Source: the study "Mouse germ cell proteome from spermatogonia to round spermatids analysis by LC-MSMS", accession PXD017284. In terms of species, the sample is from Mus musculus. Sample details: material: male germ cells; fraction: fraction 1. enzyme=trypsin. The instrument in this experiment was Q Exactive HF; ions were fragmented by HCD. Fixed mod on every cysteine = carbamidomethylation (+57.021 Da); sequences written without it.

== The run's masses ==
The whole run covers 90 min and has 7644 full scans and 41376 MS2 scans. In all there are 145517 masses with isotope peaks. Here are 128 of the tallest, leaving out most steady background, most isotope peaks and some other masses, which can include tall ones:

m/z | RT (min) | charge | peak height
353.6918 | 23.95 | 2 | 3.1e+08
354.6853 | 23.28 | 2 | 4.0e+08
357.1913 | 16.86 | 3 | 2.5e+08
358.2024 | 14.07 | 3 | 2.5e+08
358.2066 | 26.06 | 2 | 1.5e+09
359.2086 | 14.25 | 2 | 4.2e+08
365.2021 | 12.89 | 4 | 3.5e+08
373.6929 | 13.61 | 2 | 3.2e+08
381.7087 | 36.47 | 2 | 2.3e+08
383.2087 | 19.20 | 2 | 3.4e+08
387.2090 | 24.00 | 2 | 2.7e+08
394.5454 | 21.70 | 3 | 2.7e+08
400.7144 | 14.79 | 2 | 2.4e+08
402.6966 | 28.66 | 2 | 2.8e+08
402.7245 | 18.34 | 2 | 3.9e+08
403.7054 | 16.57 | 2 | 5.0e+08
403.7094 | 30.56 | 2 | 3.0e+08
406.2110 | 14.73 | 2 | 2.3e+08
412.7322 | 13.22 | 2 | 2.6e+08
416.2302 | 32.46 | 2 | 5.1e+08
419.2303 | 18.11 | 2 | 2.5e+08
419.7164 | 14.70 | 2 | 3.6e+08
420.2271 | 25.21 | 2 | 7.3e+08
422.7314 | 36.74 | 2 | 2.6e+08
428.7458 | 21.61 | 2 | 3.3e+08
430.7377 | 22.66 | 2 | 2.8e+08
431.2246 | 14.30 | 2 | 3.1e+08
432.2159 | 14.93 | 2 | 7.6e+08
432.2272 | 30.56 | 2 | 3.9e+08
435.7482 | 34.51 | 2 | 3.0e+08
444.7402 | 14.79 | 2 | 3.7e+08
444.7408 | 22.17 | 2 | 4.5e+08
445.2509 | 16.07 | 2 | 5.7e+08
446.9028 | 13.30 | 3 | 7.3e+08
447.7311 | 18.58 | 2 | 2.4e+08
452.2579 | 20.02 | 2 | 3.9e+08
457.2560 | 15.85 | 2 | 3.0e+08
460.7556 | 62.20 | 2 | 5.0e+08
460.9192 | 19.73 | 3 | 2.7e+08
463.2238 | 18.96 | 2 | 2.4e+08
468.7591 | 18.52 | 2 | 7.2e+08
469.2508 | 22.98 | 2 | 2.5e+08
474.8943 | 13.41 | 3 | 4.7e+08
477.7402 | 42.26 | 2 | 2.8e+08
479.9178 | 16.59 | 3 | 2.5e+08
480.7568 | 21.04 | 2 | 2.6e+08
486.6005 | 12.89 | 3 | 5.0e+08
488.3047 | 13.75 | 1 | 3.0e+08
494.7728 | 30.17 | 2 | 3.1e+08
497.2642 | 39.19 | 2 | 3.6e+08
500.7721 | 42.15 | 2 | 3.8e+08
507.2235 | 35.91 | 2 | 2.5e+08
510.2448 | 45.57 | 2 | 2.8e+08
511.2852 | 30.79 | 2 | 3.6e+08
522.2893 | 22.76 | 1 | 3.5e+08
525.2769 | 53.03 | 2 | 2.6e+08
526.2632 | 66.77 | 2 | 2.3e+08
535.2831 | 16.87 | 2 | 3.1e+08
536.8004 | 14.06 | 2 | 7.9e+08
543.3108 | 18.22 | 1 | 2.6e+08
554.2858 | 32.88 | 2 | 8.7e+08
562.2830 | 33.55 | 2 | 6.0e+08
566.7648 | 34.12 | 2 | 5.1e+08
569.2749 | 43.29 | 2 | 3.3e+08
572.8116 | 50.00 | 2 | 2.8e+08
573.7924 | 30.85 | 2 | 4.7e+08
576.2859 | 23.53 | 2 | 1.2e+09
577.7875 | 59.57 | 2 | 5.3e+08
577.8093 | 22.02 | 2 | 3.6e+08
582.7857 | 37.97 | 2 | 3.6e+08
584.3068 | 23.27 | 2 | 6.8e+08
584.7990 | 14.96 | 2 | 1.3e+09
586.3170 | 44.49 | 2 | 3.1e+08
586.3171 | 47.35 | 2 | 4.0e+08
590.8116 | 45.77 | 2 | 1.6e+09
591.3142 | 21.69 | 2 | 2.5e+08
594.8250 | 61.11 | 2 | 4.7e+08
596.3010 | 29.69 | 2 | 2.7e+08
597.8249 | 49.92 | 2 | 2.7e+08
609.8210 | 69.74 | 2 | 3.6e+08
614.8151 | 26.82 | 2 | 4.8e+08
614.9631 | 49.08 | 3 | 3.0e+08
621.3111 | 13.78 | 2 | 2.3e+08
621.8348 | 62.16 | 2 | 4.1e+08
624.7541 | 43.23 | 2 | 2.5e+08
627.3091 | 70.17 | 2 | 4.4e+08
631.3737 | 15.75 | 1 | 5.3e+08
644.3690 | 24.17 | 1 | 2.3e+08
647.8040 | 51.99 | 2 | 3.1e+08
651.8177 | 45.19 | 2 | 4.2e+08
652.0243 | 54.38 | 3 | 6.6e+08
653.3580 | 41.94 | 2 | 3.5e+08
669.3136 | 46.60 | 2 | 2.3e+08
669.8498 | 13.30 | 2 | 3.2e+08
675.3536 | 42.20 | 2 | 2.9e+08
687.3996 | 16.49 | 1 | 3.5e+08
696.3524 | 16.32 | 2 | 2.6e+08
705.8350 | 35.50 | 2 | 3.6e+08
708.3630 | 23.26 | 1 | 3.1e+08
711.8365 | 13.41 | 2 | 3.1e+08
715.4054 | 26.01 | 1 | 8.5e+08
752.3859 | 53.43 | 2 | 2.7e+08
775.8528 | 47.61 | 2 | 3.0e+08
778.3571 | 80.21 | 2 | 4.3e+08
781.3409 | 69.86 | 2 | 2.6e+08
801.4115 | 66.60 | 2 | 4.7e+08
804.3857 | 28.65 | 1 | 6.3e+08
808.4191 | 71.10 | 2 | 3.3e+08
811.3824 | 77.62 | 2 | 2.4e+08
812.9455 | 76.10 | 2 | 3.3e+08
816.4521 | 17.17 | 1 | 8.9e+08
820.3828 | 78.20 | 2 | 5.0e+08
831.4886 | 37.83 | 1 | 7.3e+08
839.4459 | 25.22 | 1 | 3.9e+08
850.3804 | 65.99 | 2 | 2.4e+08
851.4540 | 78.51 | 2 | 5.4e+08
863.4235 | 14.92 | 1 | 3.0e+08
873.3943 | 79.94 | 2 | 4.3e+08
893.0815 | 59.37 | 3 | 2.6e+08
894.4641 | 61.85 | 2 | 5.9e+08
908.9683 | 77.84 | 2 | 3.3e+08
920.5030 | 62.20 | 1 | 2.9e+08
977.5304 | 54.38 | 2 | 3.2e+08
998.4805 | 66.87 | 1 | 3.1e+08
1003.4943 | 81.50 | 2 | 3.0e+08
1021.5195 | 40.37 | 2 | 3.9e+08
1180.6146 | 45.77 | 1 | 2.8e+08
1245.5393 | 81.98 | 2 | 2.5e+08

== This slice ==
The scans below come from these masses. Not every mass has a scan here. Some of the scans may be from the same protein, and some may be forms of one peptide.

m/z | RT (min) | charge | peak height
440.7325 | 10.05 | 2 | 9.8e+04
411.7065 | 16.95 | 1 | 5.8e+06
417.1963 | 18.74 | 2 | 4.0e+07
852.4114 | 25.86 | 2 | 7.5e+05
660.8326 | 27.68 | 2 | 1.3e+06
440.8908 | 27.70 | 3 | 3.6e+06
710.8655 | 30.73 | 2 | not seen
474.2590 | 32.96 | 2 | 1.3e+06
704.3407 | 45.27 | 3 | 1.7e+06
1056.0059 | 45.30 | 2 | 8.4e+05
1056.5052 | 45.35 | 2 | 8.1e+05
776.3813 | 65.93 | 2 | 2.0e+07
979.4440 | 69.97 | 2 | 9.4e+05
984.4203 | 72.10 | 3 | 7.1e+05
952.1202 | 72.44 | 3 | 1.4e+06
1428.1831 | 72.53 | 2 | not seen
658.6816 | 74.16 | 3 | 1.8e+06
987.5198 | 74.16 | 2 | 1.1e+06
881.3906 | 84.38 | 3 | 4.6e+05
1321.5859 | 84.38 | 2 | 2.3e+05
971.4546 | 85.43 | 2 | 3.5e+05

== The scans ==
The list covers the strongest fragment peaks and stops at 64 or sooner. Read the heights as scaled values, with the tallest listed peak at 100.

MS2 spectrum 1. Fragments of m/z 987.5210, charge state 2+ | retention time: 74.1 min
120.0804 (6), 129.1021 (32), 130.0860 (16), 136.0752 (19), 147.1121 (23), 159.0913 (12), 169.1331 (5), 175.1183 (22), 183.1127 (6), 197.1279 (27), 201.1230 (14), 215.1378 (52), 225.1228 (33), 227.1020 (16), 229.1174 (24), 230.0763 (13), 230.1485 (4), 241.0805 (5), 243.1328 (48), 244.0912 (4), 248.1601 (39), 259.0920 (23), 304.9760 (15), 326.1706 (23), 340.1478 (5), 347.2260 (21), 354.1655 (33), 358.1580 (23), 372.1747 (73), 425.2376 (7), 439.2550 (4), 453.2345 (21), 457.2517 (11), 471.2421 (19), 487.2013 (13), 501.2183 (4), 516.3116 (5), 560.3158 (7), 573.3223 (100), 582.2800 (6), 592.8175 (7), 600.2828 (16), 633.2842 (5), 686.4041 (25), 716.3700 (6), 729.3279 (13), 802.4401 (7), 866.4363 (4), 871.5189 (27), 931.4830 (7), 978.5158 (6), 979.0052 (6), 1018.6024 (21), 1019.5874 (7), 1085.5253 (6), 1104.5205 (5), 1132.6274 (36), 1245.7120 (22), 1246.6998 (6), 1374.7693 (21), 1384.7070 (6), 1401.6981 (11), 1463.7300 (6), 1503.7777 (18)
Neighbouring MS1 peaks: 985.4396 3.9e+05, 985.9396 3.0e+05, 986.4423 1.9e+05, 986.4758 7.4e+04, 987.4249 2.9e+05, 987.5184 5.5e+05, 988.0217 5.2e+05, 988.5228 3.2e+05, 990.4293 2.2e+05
Sequences that fit:
1) ELEVEEINFGKLPEVTK (confidence 0.99)
Identified fragments: immonium F 120.0804; y(1)-H2O 129.1021; y(1)-NH3 130.0860; y(1) 147.1121; internal VT-H2O 183.1127; internal VT 201.1230; a(2) 215.1378; b(2)-H2O 225.1228; internal PE 227.1020; internal EV 229.1174; y(2)-H2O 230.1485; internal EE-H2O 241.0805; b(2) 243.1328; y(2) 248.1601; internal EE 259.0920; internal PEV 326.1706; internal EVE-H2O 340.1478; y(3) 347.2260; b(3)-H2O 354.1655; internal EVE 358.1580; b(3) 372.1747; internal LPEV 439.2550; b(4)-H2O 453.2345; b(4) 471.2421; internal EVEE 487.2013; y(5) 573.3223; b(5)-H2O 582.2800; b(5) 600.2828; y(6) 686.4041; b(6) 729.3279; y(8) 871.5189; p-H2O++ 978.5158; p-NH3++ 979.0052; y(10) 1132.6274; y(11) 1245.7120; y(12) 1374.7693

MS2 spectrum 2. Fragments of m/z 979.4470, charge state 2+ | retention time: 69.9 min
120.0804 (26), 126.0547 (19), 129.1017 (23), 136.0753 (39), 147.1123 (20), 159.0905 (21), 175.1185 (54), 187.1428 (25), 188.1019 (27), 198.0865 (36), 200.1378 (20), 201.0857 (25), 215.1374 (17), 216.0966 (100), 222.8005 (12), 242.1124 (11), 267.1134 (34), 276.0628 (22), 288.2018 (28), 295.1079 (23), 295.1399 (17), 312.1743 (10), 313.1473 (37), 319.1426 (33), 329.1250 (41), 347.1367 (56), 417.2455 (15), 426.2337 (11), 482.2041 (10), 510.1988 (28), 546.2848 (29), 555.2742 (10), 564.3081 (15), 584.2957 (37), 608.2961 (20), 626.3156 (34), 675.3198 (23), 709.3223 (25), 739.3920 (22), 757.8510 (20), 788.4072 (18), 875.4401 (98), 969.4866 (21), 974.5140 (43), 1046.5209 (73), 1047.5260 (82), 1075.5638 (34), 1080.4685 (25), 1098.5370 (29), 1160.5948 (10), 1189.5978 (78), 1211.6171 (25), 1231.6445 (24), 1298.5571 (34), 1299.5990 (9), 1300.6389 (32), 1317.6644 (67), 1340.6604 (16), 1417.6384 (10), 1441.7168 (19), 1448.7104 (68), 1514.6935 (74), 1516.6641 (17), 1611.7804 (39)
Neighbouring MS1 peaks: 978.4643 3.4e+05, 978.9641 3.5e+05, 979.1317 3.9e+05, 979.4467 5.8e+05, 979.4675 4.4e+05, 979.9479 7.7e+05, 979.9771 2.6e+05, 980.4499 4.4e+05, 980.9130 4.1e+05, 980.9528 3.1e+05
Sequences that fit:
1) NTMYMQNTVSLEEELR (confidence 0.99)
Identified fragments: immonium Y 136.0753; y(1) 175.1185; a(2) 188.1019; b(2)-H2O 198.0865; b(2) 216.0966; internal MY-CO 267.1134; y(2) 288.2018; internal MY 295.1079; a(3) 319.1426; b(3)-H2O 329.1250; b(3) 347.1367; y(3) 417.2455; a(4) 482.2041; b(4) 510.1988; y(4) 546.2848; y(5) 675.3198; y(6) 788.4072; y(7) 875.4401; y(8) 974.5140; y(9) 1075.5638; y(10) 1189.5978; y(11)-NH3 1300.6389; y(11) 1317.6644; y(12) 1448.7104; y(13) 1611.7804

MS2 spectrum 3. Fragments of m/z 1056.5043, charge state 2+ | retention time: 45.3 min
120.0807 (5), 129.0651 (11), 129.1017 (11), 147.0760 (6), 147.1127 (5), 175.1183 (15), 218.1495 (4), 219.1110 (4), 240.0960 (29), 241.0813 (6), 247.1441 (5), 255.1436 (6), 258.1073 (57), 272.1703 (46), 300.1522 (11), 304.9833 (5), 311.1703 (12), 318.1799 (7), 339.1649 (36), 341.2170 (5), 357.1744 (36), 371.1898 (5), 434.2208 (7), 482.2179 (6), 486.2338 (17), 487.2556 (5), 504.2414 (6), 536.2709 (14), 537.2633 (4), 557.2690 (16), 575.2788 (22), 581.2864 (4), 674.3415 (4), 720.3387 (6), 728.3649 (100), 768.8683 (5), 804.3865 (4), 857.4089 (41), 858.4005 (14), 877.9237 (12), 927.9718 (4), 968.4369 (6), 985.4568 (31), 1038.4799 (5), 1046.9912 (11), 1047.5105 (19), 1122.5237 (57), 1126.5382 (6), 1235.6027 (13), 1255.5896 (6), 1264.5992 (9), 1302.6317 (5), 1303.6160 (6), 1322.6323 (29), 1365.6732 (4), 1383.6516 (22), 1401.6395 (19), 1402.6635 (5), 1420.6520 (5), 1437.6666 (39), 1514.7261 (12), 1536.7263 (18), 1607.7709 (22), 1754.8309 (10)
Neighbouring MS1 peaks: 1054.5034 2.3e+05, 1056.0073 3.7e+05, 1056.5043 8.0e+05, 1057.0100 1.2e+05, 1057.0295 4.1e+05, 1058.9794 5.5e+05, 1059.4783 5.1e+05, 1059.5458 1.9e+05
Sequences that fit:
1) EQVFAVDSLHQEPGSSQPR isolated at M+1 (confidence 0.99)
Identified fragments: immonium F 120.0807; y(1) 175.1183; internal FA 219.1110; b(2)-H2O 240.0960; b(2)-NH3 241.0813; internal VF 247.1441; y(2)-NH3 255.1436; b(2) 258.1073; y(2) 272.1703; internal VFA 318.1799; b(3)-H2O 339.1649; b(3) 357.1744; b(4)-H2O 486.2338; y(4) 487.2556; b(4) 504.2414; b(5)-H2O 557.2690; b(5) 575.2788; b(6) 674.3415; y(7) 728.3649; y(14)++ 768.8683; y(15)++ 804.3865; y(8) 857.4089; b(8)-H2O 858.4005; y(16)++ 877.9237; y(9)-NH3 968.4369; y(9) 985.4568; p-H2O++ 1046.9912; y(10) 1122.5237; b(10) 1126.5382; y(11) 1235.6027; y(12) 1322.6323; b(12) 1383.6516; y(13)-NH3 1420.6520; y(13) 1437.6666; y(14) 1536.7263; y(15) 1607.7709; y(16) 1754.8309

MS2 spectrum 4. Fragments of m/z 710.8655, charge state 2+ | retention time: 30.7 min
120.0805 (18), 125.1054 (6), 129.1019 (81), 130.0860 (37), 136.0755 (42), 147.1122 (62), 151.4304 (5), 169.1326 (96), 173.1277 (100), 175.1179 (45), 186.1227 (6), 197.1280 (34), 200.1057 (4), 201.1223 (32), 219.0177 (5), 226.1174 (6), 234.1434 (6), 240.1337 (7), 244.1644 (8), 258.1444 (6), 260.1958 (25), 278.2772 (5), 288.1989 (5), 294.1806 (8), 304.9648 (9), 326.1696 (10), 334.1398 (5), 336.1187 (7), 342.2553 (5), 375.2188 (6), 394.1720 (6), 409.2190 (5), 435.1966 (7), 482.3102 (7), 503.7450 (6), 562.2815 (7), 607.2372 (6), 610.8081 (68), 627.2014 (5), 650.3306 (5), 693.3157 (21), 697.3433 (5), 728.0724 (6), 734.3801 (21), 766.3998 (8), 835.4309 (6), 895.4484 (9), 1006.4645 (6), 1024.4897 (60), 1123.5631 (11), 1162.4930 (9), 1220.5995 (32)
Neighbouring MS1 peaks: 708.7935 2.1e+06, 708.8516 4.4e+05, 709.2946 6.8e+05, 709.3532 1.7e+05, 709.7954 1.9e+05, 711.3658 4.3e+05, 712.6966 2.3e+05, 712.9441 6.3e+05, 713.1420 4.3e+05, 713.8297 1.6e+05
Sequences that fit:
1) SLPVEEKNETFK (confidence 0.99)
Identified fragments: immonium F 120.0805; y(1)-H2O 129.1019; y(1)-NH3 130.0860; y(1) 147.1122; internal PV-CO 169.1326; a(2) 173.1277; internal PV 197.1280; b(2) 201.1223; internal EK-H2O 240.1337; internal EK 258.1444; y(2) 294.1806; internal PVE 326.1696; y(8)-H2O++ 503.7450; y(9)++ 562.2815; y(10)++ 610.8081; internal PVEEKN 697.3433; y(6) 766.3998; y(7) 895.4484; y(8) 1024.4897; y(9) 1123.5631; y(10) 1220.5995

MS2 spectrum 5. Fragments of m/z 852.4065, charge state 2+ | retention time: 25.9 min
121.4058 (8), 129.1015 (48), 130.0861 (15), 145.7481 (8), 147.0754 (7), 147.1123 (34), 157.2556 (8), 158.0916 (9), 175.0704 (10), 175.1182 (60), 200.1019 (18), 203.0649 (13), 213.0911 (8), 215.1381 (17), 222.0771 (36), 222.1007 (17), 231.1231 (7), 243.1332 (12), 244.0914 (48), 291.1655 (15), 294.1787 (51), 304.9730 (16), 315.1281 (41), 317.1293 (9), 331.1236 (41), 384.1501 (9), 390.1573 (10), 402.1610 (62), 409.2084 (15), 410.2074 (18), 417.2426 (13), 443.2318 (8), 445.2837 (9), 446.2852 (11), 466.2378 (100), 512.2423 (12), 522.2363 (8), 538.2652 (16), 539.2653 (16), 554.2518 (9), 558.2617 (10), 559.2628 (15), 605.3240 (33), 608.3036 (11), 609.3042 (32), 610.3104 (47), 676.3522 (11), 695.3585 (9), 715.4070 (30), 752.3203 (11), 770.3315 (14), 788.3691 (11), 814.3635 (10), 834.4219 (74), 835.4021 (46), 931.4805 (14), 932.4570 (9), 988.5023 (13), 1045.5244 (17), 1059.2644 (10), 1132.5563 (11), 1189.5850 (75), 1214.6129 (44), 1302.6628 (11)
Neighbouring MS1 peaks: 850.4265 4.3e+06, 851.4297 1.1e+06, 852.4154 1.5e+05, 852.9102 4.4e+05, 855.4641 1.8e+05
Sequences that fit:
1) SDQALGSGGPSAASTGNVK (confidence 0.99)
Identified fragments: y(1)-H2O 129.1015; y(1)-NH3 130.0861; y(1) 147.1123; a(2) 175.0704; internal QA 200.1019; b(2) 203.0649; internal DQ 244.0914; internal DQA 315.1281; b(3) 331.1236; b(4)-H2O 384.1501; b(4) 402.1610; y(9)-NH3++ 409.2084; y(4) 417.2426; b(6)-H2O 554.2518; y(13)-NH3++ 558.2617; y(6) 605.3240; y(7) 676.3522; y(9) 834.4219; y(10) 931.4805; y(11) 988.5023; y(12) 1045.5244; y(13) 1132.5563; y(14) 1189.5850; y(15) 1302.6628

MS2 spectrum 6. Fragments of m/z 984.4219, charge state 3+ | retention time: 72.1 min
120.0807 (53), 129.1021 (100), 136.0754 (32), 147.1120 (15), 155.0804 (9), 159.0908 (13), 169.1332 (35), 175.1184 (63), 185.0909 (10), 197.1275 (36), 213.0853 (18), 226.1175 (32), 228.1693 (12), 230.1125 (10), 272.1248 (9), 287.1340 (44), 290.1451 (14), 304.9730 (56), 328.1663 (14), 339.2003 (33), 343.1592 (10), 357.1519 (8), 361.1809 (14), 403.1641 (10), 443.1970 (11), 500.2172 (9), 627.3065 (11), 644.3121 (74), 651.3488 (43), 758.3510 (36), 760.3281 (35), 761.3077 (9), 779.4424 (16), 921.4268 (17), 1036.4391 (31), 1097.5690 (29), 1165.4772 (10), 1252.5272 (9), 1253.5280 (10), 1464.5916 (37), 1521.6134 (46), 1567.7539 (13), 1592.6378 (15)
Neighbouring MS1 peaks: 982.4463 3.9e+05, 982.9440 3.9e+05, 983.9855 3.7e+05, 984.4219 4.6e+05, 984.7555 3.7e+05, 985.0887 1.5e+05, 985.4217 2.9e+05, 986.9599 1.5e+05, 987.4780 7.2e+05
Sequences that fit:
1) MSAQENVPVMN(deam)GVAGPDSEDYNPWADR isolated at M+1 (confidence 0.85)
Identified fragments: immonium Y 136.0754; internal GP 155.0804; immonium W 159.0908; internal VP-CO 169.1332; y(1) 175.1184; internal PD-CO 185.0909; internal VP 197.1275; internal PD 213.0853; internal AGP 226.1175; internal N(deam)GV 272.1248; internal SAQ 287.1340; y(2) 290.1451; internal PVM 328.1663; internal ENV 343.1592; y(3) 361.1809; internal VMN(deam)G 403.1641; internal PVMN(deam)G 500.2172; y(5) 644.3121; y(6) 758.3510; b(7) 760.3281; y(13)++ 761.3077; y(7) 921.4268; y(8) 1036.4391; y(9) 1165.4772; y(10) 1252.5272; y(10) iso1 1253.5280; y(12) 1464.5916; y(13) 1521.6134; y(14) 1592.6378

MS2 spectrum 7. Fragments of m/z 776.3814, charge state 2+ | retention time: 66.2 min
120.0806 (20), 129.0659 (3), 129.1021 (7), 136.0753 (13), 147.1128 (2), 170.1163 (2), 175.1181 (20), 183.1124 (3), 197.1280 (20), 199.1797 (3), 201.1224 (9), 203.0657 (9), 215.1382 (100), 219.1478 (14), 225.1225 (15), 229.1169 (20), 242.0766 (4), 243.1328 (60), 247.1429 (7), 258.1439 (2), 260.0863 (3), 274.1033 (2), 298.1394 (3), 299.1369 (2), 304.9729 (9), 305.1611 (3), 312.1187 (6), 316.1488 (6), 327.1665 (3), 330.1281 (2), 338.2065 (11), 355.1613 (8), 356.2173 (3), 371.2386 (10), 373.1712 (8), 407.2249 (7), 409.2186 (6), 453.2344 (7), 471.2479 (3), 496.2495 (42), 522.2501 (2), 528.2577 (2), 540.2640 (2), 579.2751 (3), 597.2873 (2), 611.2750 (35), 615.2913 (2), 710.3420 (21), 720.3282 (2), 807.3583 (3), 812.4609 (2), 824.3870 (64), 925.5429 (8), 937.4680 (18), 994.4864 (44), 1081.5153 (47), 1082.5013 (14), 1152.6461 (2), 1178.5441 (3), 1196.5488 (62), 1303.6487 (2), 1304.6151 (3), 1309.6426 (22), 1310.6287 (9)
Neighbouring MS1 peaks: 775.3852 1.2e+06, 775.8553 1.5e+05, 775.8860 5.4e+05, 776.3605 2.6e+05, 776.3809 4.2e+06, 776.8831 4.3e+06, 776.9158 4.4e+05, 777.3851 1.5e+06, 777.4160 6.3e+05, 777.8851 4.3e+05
Sequences that fit:
1) ELLDSGINVDSSFR (confidence 0.99)
Identified fragments: immonium F 120.0806; y(1) 175.1181; internal LD-CO 201.1224; internal DS 203.0657; a(2) 215.1382; b(2)-H2O 225.1225; internal LD 229.1169; internal DSG-H2O 242.0766; b(2) 243.1328; internal SGI 258.1439; internal DSG 260.0863; internal LDS-H2O 298.1394; y(2)-NH3 305.1611; internal LDS 316.1488; b(3)-H2O 338.2065; b(3) 356.2173; internal LDSG 373.1712; y(3) 409.2186; b(4)-H2O 453.2344; b(4) 471.2479; y(4) 496.2495; b(5)-H2O 540.2640; b(6)-H2O 597.2873; y(5) 611.2750; b(6) 615.2913; y(6) 710.3420; y(7)-NH3 807.3583; y(7) 824.3870; y(8) 937.4680; y(9) 994.4864; y(10) 1081.5153; y(11)-H2O 1178.5441; y(11) 1196.5488; y(12) 1309.6426
Probably mixed in: EEAAAGVLEQAIPVR (2+), giving b(3) 330.1281; y(3) 371.2386; y(7) 812.4609; y(8) 925.5429

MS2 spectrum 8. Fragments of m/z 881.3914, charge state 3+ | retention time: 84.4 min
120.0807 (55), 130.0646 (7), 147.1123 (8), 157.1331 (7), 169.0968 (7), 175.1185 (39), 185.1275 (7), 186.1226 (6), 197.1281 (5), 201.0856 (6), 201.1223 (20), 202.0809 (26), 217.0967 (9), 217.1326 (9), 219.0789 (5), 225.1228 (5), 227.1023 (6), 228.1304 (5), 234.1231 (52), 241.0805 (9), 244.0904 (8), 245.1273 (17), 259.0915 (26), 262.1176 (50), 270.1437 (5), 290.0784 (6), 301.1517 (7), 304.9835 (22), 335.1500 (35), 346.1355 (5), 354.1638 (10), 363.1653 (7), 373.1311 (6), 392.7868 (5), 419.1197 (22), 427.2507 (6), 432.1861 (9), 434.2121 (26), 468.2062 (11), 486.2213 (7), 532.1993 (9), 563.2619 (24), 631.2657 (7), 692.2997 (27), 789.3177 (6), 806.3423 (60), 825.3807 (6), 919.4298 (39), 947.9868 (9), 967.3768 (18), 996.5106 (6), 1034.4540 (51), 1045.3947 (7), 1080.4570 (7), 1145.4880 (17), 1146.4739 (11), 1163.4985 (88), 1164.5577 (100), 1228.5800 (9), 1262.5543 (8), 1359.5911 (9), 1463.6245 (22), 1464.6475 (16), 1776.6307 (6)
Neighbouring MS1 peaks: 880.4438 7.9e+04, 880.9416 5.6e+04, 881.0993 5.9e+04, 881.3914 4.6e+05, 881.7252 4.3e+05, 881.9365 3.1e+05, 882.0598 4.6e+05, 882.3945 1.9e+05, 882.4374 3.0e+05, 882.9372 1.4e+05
Sequences that fit:
1) NFTSVCEELVSNVEDLNEEVCR (confidence 0.99)
Identified fragments: immonium F 120.0807; y(1) 175.1185; internal SN 202.0809; a(2) 234.1231; internal EE-H2O 241.0805; internal NE 244.0904; internal EE 259.0915; b(2) 262.1176; internal CE 290.0784; internal VSN 301.1517; y(2) 335.1500; b(3)-NH3 346.1355; b(3) 363.1653; internal NEE 373.1311; internal CEE 419.1197; b(4)-H2O 432.1861; y(3) 434.2121; internal LNEE 486.2213; y(4) 563.2619; y(5) 692.2997; y(6)-NH3 789.3177; y(6) 806.3423; y(7) 919.4298; b(8) 967.3768; y(8) 1034.4540; b(9) 1080.4570; y(9)-H2O 1145.4880; y(9)-NH3 1146.4739; y(9) 1163.4985; y(10) 1262.5543; y(11)-NH3 1359.5911; y(12) 1463.6245

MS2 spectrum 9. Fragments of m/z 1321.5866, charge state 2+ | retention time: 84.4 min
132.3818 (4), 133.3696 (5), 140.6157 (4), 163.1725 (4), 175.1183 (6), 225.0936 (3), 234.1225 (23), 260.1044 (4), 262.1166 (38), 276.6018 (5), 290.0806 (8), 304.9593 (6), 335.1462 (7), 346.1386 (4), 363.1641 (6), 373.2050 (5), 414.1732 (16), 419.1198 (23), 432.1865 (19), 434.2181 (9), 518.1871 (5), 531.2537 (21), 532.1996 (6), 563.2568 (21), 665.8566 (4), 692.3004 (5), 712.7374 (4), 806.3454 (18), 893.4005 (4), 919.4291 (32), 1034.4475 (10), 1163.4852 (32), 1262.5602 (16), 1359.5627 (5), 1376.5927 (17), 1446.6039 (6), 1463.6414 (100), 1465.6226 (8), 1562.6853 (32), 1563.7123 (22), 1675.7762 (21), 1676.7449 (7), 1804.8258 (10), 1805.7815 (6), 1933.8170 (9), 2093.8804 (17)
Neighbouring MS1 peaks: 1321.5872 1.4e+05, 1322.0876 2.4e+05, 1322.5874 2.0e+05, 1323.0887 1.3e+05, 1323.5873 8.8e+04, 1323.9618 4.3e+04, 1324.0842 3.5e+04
Same neutral mass as scan 8, in a different charge state and at about the same time. The peaks in common include scan 8's y(4), y(5), y(6), y(7), y(8), y(9), y(10) and y(12).
Sequences that fit:
1) NFTSVCEELVSNVEDLNEEVCR (confidence 0.99)
Identified fragments: y(1) 175.1183; a(2) 234.1225; internal VC 260.1044; b(2) 262.1166; internal CE 290.0806; y(2) 335.1462; b(3)-NH3 346.1386; b(3) 363.1641; internal CEE 419.1198; b(4)-H2O 432.1865; y(3) 434.2181; internal VCEE 518.1871; b(5)-H2O 531.2537; internal CEEL 532.1996; y(4) 563.2568; y(5) 692.3004; y(6) 806.3454; y(7) 919.4291; y(8) 1034.4475; y(9) 1163.4852; y(10) 1262.5602; y(11)-NH3 1359.5627; y(11) 1376.5927; y(12)-NH3 1446.6039; y(12) 1463.6414; y(13) 1562.6853; y(14) 1675.7762; y(15) 1804.8258; b(17)-NH3 1933.8170; y(17) 2093.8804

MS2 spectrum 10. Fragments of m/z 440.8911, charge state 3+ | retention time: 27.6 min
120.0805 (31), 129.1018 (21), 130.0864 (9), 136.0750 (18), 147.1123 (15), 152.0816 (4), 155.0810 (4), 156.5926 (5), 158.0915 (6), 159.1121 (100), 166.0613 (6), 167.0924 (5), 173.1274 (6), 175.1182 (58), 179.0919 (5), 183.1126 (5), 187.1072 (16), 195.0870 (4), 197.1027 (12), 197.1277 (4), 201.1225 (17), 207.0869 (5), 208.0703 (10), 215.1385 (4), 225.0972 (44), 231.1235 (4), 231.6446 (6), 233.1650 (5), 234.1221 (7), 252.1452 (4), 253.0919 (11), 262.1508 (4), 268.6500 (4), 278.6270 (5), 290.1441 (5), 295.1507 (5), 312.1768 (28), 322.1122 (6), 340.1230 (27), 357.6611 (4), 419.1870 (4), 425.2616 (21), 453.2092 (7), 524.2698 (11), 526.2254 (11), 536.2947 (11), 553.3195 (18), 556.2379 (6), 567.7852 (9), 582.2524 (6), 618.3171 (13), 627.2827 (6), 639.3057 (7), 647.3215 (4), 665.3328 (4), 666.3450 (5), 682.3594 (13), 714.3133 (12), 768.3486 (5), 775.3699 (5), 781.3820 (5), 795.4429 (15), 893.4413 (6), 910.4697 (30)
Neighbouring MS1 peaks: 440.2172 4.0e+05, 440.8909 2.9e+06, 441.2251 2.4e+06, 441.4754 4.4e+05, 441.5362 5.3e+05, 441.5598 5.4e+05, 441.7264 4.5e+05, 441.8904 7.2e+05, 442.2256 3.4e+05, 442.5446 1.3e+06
Sequences that fit:
1) SVSHDLEQLHR (confidence 0.99)
Identified fragments: y(2)++ 156.5926; y(1)-NH3 158.0915; a(2) 159.1121; y(1) 175.1182; b(2) 187.1072; internal SH-CO 197.1027; internal SH-H2O 207.0869; internal SH 225.0972; internal HD 253.0919; y(4)-NH3++ 268.6500; y(2)-NH3 295.1507; y(2) 312.1768; internal SHD-H2O 322.1122; internal SHD 340.1230; y(3) 425.2616; internal SHDL 453.2092; y(8)++ 524.2698; b(5) 526.2254; y(4)-NH3 536.2947; y(4) 553.3195; y(9)++ 567.7852; b(6) 639.3057; y(5)-NH3 665.3328; y(5) 682.3594; b(7) 768.3486; y(6) 795.4429; y(7)-NH3 893.4413; y(7) 910.4697

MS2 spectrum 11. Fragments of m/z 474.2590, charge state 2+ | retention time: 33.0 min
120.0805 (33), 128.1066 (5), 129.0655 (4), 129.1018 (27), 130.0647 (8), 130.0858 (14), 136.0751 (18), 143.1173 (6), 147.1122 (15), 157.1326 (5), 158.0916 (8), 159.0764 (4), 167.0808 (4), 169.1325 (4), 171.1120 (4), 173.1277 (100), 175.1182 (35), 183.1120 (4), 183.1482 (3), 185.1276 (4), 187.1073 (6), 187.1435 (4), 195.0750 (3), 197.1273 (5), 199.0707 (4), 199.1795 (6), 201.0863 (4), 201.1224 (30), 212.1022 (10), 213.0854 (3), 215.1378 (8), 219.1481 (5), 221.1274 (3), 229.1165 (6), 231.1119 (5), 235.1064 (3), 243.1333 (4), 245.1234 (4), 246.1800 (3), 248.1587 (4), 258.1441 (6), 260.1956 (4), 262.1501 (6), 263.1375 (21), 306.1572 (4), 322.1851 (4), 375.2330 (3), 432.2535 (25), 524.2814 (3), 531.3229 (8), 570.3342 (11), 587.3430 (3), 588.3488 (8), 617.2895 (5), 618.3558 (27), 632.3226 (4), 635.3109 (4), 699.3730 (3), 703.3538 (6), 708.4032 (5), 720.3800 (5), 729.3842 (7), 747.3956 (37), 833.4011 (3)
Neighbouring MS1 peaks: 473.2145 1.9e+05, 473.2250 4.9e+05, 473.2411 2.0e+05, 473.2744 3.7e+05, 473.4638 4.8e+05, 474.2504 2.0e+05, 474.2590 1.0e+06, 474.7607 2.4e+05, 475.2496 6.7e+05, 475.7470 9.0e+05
Sequences that fit:
1) SLESVGISR (confidence 0.99)
Identified fragments: internal GI-CO 143.1173; y(1)-NH3 158.0916; internal GI 171.1120; a(2) 173.1277; y(1) 175.1182; b(2)-H2O 183.1120; internal SV 187.1073; b(2) 201.1224; internal LE-CO 215.1378; internal LE 243.1333; y(2)-NH3 245.1234; internal GIS 258.1441; y(2) 262.1501; y(3) 375.2330; y(4) 432.2535; y(5) 531.3229; y(6) 618.3558; y(7)-H2O 729.3842; y(7) 747.3956

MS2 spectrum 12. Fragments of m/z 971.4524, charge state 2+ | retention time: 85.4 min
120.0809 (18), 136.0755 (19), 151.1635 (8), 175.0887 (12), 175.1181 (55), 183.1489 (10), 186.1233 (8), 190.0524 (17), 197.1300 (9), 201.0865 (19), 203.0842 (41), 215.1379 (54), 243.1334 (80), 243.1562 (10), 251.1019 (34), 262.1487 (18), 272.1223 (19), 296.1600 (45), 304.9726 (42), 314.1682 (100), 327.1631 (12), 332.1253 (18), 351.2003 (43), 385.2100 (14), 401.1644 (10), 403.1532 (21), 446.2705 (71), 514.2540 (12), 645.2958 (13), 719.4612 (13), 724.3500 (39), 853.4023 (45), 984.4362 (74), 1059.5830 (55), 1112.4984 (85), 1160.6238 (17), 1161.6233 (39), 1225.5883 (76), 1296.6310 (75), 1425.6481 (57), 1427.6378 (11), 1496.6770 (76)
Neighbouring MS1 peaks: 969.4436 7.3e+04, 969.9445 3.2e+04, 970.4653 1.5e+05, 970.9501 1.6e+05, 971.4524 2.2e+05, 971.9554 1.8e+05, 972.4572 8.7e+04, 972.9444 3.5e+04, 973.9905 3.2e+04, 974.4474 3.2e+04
Sequences that fit:
1) ELAMAEALQMEYDALSR isolated at M+1 (confidence 0.99)
Identified fragments: immonium Y 136.0755; internal AM-CO 175.0887; y(1) 175.1181; internal AE 201.0865; internal AM 203.0842; a(2) 215.1379; b(2) 243.1334; y(2) 262.1487; internal AEA 272.1223; b(3)-H2O 296.1600; b(3) 314.1682; internal MAE 332.1253; y(4) 446.2705; b(6) 645.2958; y(6) 724.3500; y(7) 853.4023; y(8) 984.4362; y(9) 1112.4984; y(10) 1225.5883; y(11) 1296.6310; y(12) 1425.6481; y(13) 1496.6770

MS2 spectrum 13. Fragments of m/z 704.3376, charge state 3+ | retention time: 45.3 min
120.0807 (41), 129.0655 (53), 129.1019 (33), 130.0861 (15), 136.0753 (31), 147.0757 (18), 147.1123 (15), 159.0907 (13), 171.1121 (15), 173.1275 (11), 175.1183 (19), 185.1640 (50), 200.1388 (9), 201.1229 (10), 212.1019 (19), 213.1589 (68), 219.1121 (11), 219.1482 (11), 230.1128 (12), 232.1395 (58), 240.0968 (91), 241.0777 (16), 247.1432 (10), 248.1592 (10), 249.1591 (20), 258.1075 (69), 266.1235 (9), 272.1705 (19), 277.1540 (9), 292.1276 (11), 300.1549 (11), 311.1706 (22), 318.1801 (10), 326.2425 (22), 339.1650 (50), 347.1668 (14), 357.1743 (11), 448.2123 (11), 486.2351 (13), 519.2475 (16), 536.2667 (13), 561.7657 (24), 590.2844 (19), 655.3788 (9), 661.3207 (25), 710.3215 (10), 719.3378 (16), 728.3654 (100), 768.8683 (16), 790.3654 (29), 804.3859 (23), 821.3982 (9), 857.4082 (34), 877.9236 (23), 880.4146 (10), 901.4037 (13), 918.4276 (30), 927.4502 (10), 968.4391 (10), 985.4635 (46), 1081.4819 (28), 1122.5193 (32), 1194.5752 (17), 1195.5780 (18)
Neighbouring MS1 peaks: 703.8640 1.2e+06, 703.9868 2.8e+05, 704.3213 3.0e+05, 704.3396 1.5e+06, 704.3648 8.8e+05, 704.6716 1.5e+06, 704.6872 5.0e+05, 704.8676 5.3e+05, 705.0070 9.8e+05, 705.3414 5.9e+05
Sequences that fit:
1) EQVFAVDSLHQEPGSSQPR (confidence 0.99)
Identified fragments: immonium F 120.0807; internal AV 171.1121; internal SL-CO 173.1275; y(1) 175.1183; internal SL 201.1229; internal FA 219.1121; internal VF-CO 219.1482; a(2) 230.1128; b(2)-H2O 240.0968; b(2)-NH3 241.0777; internal VF 247.1432; b(2) 258.1075; internal HQ 266.1235; y(2) 272.1705; internal VFA 318.1801; b(3)-H2O 339.1650; b(3) 357.1743; b(4)-H2O 486.2351; y(10)++ 561.7657; y(13)++ 719.3378; y(7) 728.3654; y(14)++ 768.8683; y(15)++ 804.3859; y(8) 857.4082; y(16)++ 877.9236; y(17)++ 927.4502; y(9)-NH3 968.4391; y(9) 985.4635; y(10) 1122.5193

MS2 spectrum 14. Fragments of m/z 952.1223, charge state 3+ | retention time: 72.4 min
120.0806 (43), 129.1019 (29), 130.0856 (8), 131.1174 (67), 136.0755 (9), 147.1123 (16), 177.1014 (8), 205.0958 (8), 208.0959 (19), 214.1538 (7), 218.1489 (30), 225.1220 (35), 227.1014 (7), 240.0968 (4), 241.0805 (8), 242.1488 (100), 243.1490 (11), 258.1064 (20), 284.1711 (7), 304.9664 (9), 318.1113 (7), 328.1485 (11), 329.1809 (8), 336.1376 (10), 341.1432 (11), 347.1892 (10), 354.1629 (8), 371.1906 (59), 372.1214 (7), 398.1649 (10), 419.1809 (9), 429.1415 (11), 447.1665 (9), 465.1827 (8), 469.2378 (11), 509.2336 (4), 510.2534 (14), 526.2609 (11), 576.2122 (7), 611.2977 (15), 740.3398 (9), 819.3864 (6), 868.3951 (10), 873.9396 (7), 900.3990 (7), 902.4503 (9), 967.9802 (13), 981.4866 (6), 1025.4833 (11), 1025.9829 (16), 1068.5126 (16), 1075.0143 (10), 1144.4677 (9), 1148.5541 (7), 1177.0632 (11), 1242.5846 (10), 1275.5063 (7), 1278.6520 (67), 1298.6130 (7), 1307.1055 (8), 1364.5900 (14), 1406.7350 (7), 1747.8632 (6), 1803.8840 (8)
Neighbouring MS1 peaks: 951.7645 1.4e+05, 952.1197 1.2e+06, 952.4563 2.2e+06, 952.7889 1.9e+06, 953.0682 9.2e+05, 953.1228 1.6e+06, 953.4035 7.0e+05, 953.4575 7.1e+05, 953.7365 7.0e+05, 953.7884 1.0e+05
Sequences that fit:
1) LQEMGFVDMGPENKPLSLQETYEAK (confidence 0.99)
Identified fragments: immonium F 120.0806; y(1)-H2O 129.1019; y(1)-NH3 130.0856; immonium Y 136.0755; y(1) 147.1123; internal GF-CO 177.1014; internal GF 205.0958; a(2) 214.1538; y(2) 218.1489; b(2)-NH3 225.1220; internal PE 227.1014; internal QE-H2O 240.0968; b(2) 242.1488; internal QE 258.1064; internal EMG 318.1113; y(3)-H2O 329.1809; internal MGF 336.1376; internal PEN 341.1432; y(3) 347.1892; b(3)-NH3 354.1629; b(3) 371.1906; internal GPEN 398.1649; internal PENK 469.2378; y(4) 510.2534; y(5) 611.2977; y(6) 740.3398; y(7) 868.3951; y(15)++ 873.9396; y(16)++ 902.4503; y(17)++ 967.9802; y(8) 981.4866; y(18)++ 1025.4833; y(18)++ iso1 1025.9829; y(9) 1068.5126; y(19)++ 1075.0143; y(20)++ 1148.5541; y(21)++ 1177.0632; y(22)++ 1242.5846; y(11) 1278.6520; y(23)-NH3++ 1298.6130; y(23)++ 1307.1055; y(12) 1406.7350; y(16) 1803.8840

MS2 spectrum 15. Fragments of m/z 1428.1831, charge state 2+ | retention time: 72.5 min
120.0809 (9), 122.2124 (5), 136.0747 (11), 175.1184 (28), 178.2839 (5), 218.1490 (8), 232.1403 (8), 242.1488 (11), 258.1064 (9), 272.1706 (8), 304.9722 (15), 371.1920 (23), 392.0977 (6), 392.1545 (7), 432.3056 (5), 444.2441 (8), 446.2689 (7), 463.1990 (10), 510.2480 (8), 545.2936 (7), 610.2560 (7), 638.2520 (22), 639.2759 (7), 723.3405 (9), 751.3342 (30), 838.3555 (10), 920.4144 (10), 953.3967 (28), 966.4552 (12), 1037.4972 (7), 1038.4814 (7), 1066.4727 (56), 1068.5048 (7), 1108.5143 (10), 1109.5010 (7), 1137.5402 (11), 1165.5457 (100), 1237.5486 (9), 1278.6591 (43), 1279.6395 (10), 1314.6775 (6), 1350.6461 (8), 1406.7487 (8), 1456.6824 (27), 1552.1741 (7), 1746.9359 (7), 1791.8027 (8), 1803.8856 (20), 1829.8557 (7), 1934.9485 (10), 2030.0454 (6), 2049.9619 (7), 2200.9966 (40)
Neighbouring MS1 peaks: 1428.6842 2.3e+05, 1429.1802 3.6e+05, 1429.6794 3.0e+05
Sequences that fit:
1) LQEMGFVDMGPENKPLSLQETYEAK isolated at M+1 (confidence 0.90)
Identified fragments: immonium F 120.0809; immonium Y 136.0747; y(2) 218.1490; b(2) 242.1488; b(3) 371.1920; y(4) 510.2480; b(8) 920.4144; y(9) 1068.5048; y(11) 1278.6591; y(12) 1406.7487; y(16) 1803.8856; y(17) 1934.9485; y(18) 2049.9619

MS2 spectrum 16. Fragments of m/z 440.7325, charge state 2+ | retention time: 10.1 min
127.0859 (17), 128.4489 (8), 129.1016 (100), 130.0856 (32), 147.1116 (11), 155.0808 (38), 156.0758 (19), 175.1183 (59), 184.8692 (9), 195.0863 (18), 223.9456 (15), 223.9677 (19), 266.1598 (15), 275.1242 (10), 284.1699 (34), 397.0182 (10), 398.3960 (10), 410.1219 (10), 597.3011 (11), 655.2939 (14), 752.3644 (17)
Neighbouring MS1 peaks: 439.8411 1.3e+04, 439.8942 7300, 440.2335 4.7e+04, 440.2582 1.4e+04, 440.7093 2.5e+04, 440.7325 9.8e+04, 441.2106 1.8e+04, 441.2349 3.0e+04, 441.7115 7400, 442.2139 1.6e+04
Sequences that fit:
1) KTETHHK (confidence 0.95)
Identified fragments: y(1)-H2O 129.1016; y(1)-NH3 130.0856; y(1) 147.1116; y(2)-H2O 266.1598; y(2) 284.1699; b(5) 597.3011; y(6) 752.3644

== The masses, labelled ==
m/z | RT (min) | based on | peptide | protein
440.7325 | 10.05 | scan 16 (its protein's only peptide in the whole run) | KTETHHK | H2ac15 (rests on one peptide)
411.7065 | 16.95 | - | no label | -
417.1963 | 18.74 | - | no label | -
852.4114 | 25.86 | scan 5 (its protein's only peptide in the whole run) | SDQALGSGGPSAASTGNVK | Rfxap (rests on one peptide)
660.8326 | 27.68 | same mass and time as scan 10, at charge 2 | SVSHDLEQLHR | Taf6l
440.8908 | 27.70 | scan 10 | SVSHDLEQLHR | Taf6l
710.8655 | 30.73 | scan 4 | SLPVEEKNETFK | Asz1
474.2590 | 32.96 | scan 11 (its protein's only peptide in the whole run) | SLESVGISR | Pik3c2b (rests on one peptide)
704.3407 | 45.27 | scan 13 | EQVFAVDSLHQEPGSSQPR | Polg2
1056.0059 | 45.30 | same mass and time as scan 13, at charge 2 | EQVFAVDSLHQEPGSSQPR | Polg2
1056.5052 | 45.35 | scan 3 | EQVFAVDSLHQEPGSSQPR isolated at M+1 | Polg2
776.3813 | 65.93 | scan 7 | ELLDSGINVDSSFR | Asz1
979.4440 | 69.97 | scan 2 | NTMYMQNTVSLEEELR | Hook3
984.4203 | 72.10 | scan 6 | MSAQENVPVMN(deam)GVAGPDSEDYNPWADR isolated at M+1 | Baiap2
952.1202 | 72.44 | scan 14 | LQEMGFVDMGPENKPLSLQETYEAK | Septin10
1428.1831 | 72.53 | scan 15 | LQEMGFVDMGPENKPLSLQETYEAK isolated at M+1 | Septin10
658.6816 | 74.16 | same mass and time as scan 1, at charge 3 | ELEVEEINFGKLPEVTK | Asz1
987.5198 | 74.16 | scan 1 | ELEVEEINFGKLPEVTK | Asz1
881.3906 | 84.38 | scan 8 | NFTSVCEELVSNVEDLNEEVCR | Asz1
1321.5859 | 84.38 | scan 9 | NFTSVCEELVSNVEDLNEEVCR | Asz1
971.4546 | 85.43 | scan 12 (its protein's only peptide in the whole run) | ELAMAEALQMEYDALSR isolated at M+1 | Pik3c2b (rests on one peptide)

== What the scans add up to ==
- Scans 1, 4, 7, 8 and 9: 4 peptides of Ankyrin repeat, SAM and basic leucine zipper domain-containing protein 1 (Asz1, Q8VD46). These scans cover residues 40-51, 64-77, 332-348 and 397-418 of its 475 residues.
- Scans 11 and 12: 2 peptides of Phosphatidylinositol-4-phosphate 3-kinase catalytic subunit type 2 beta (Pik3c2b, E9QAN8). These scans cover residues 13-21 and 23-39 of its 1632 residues.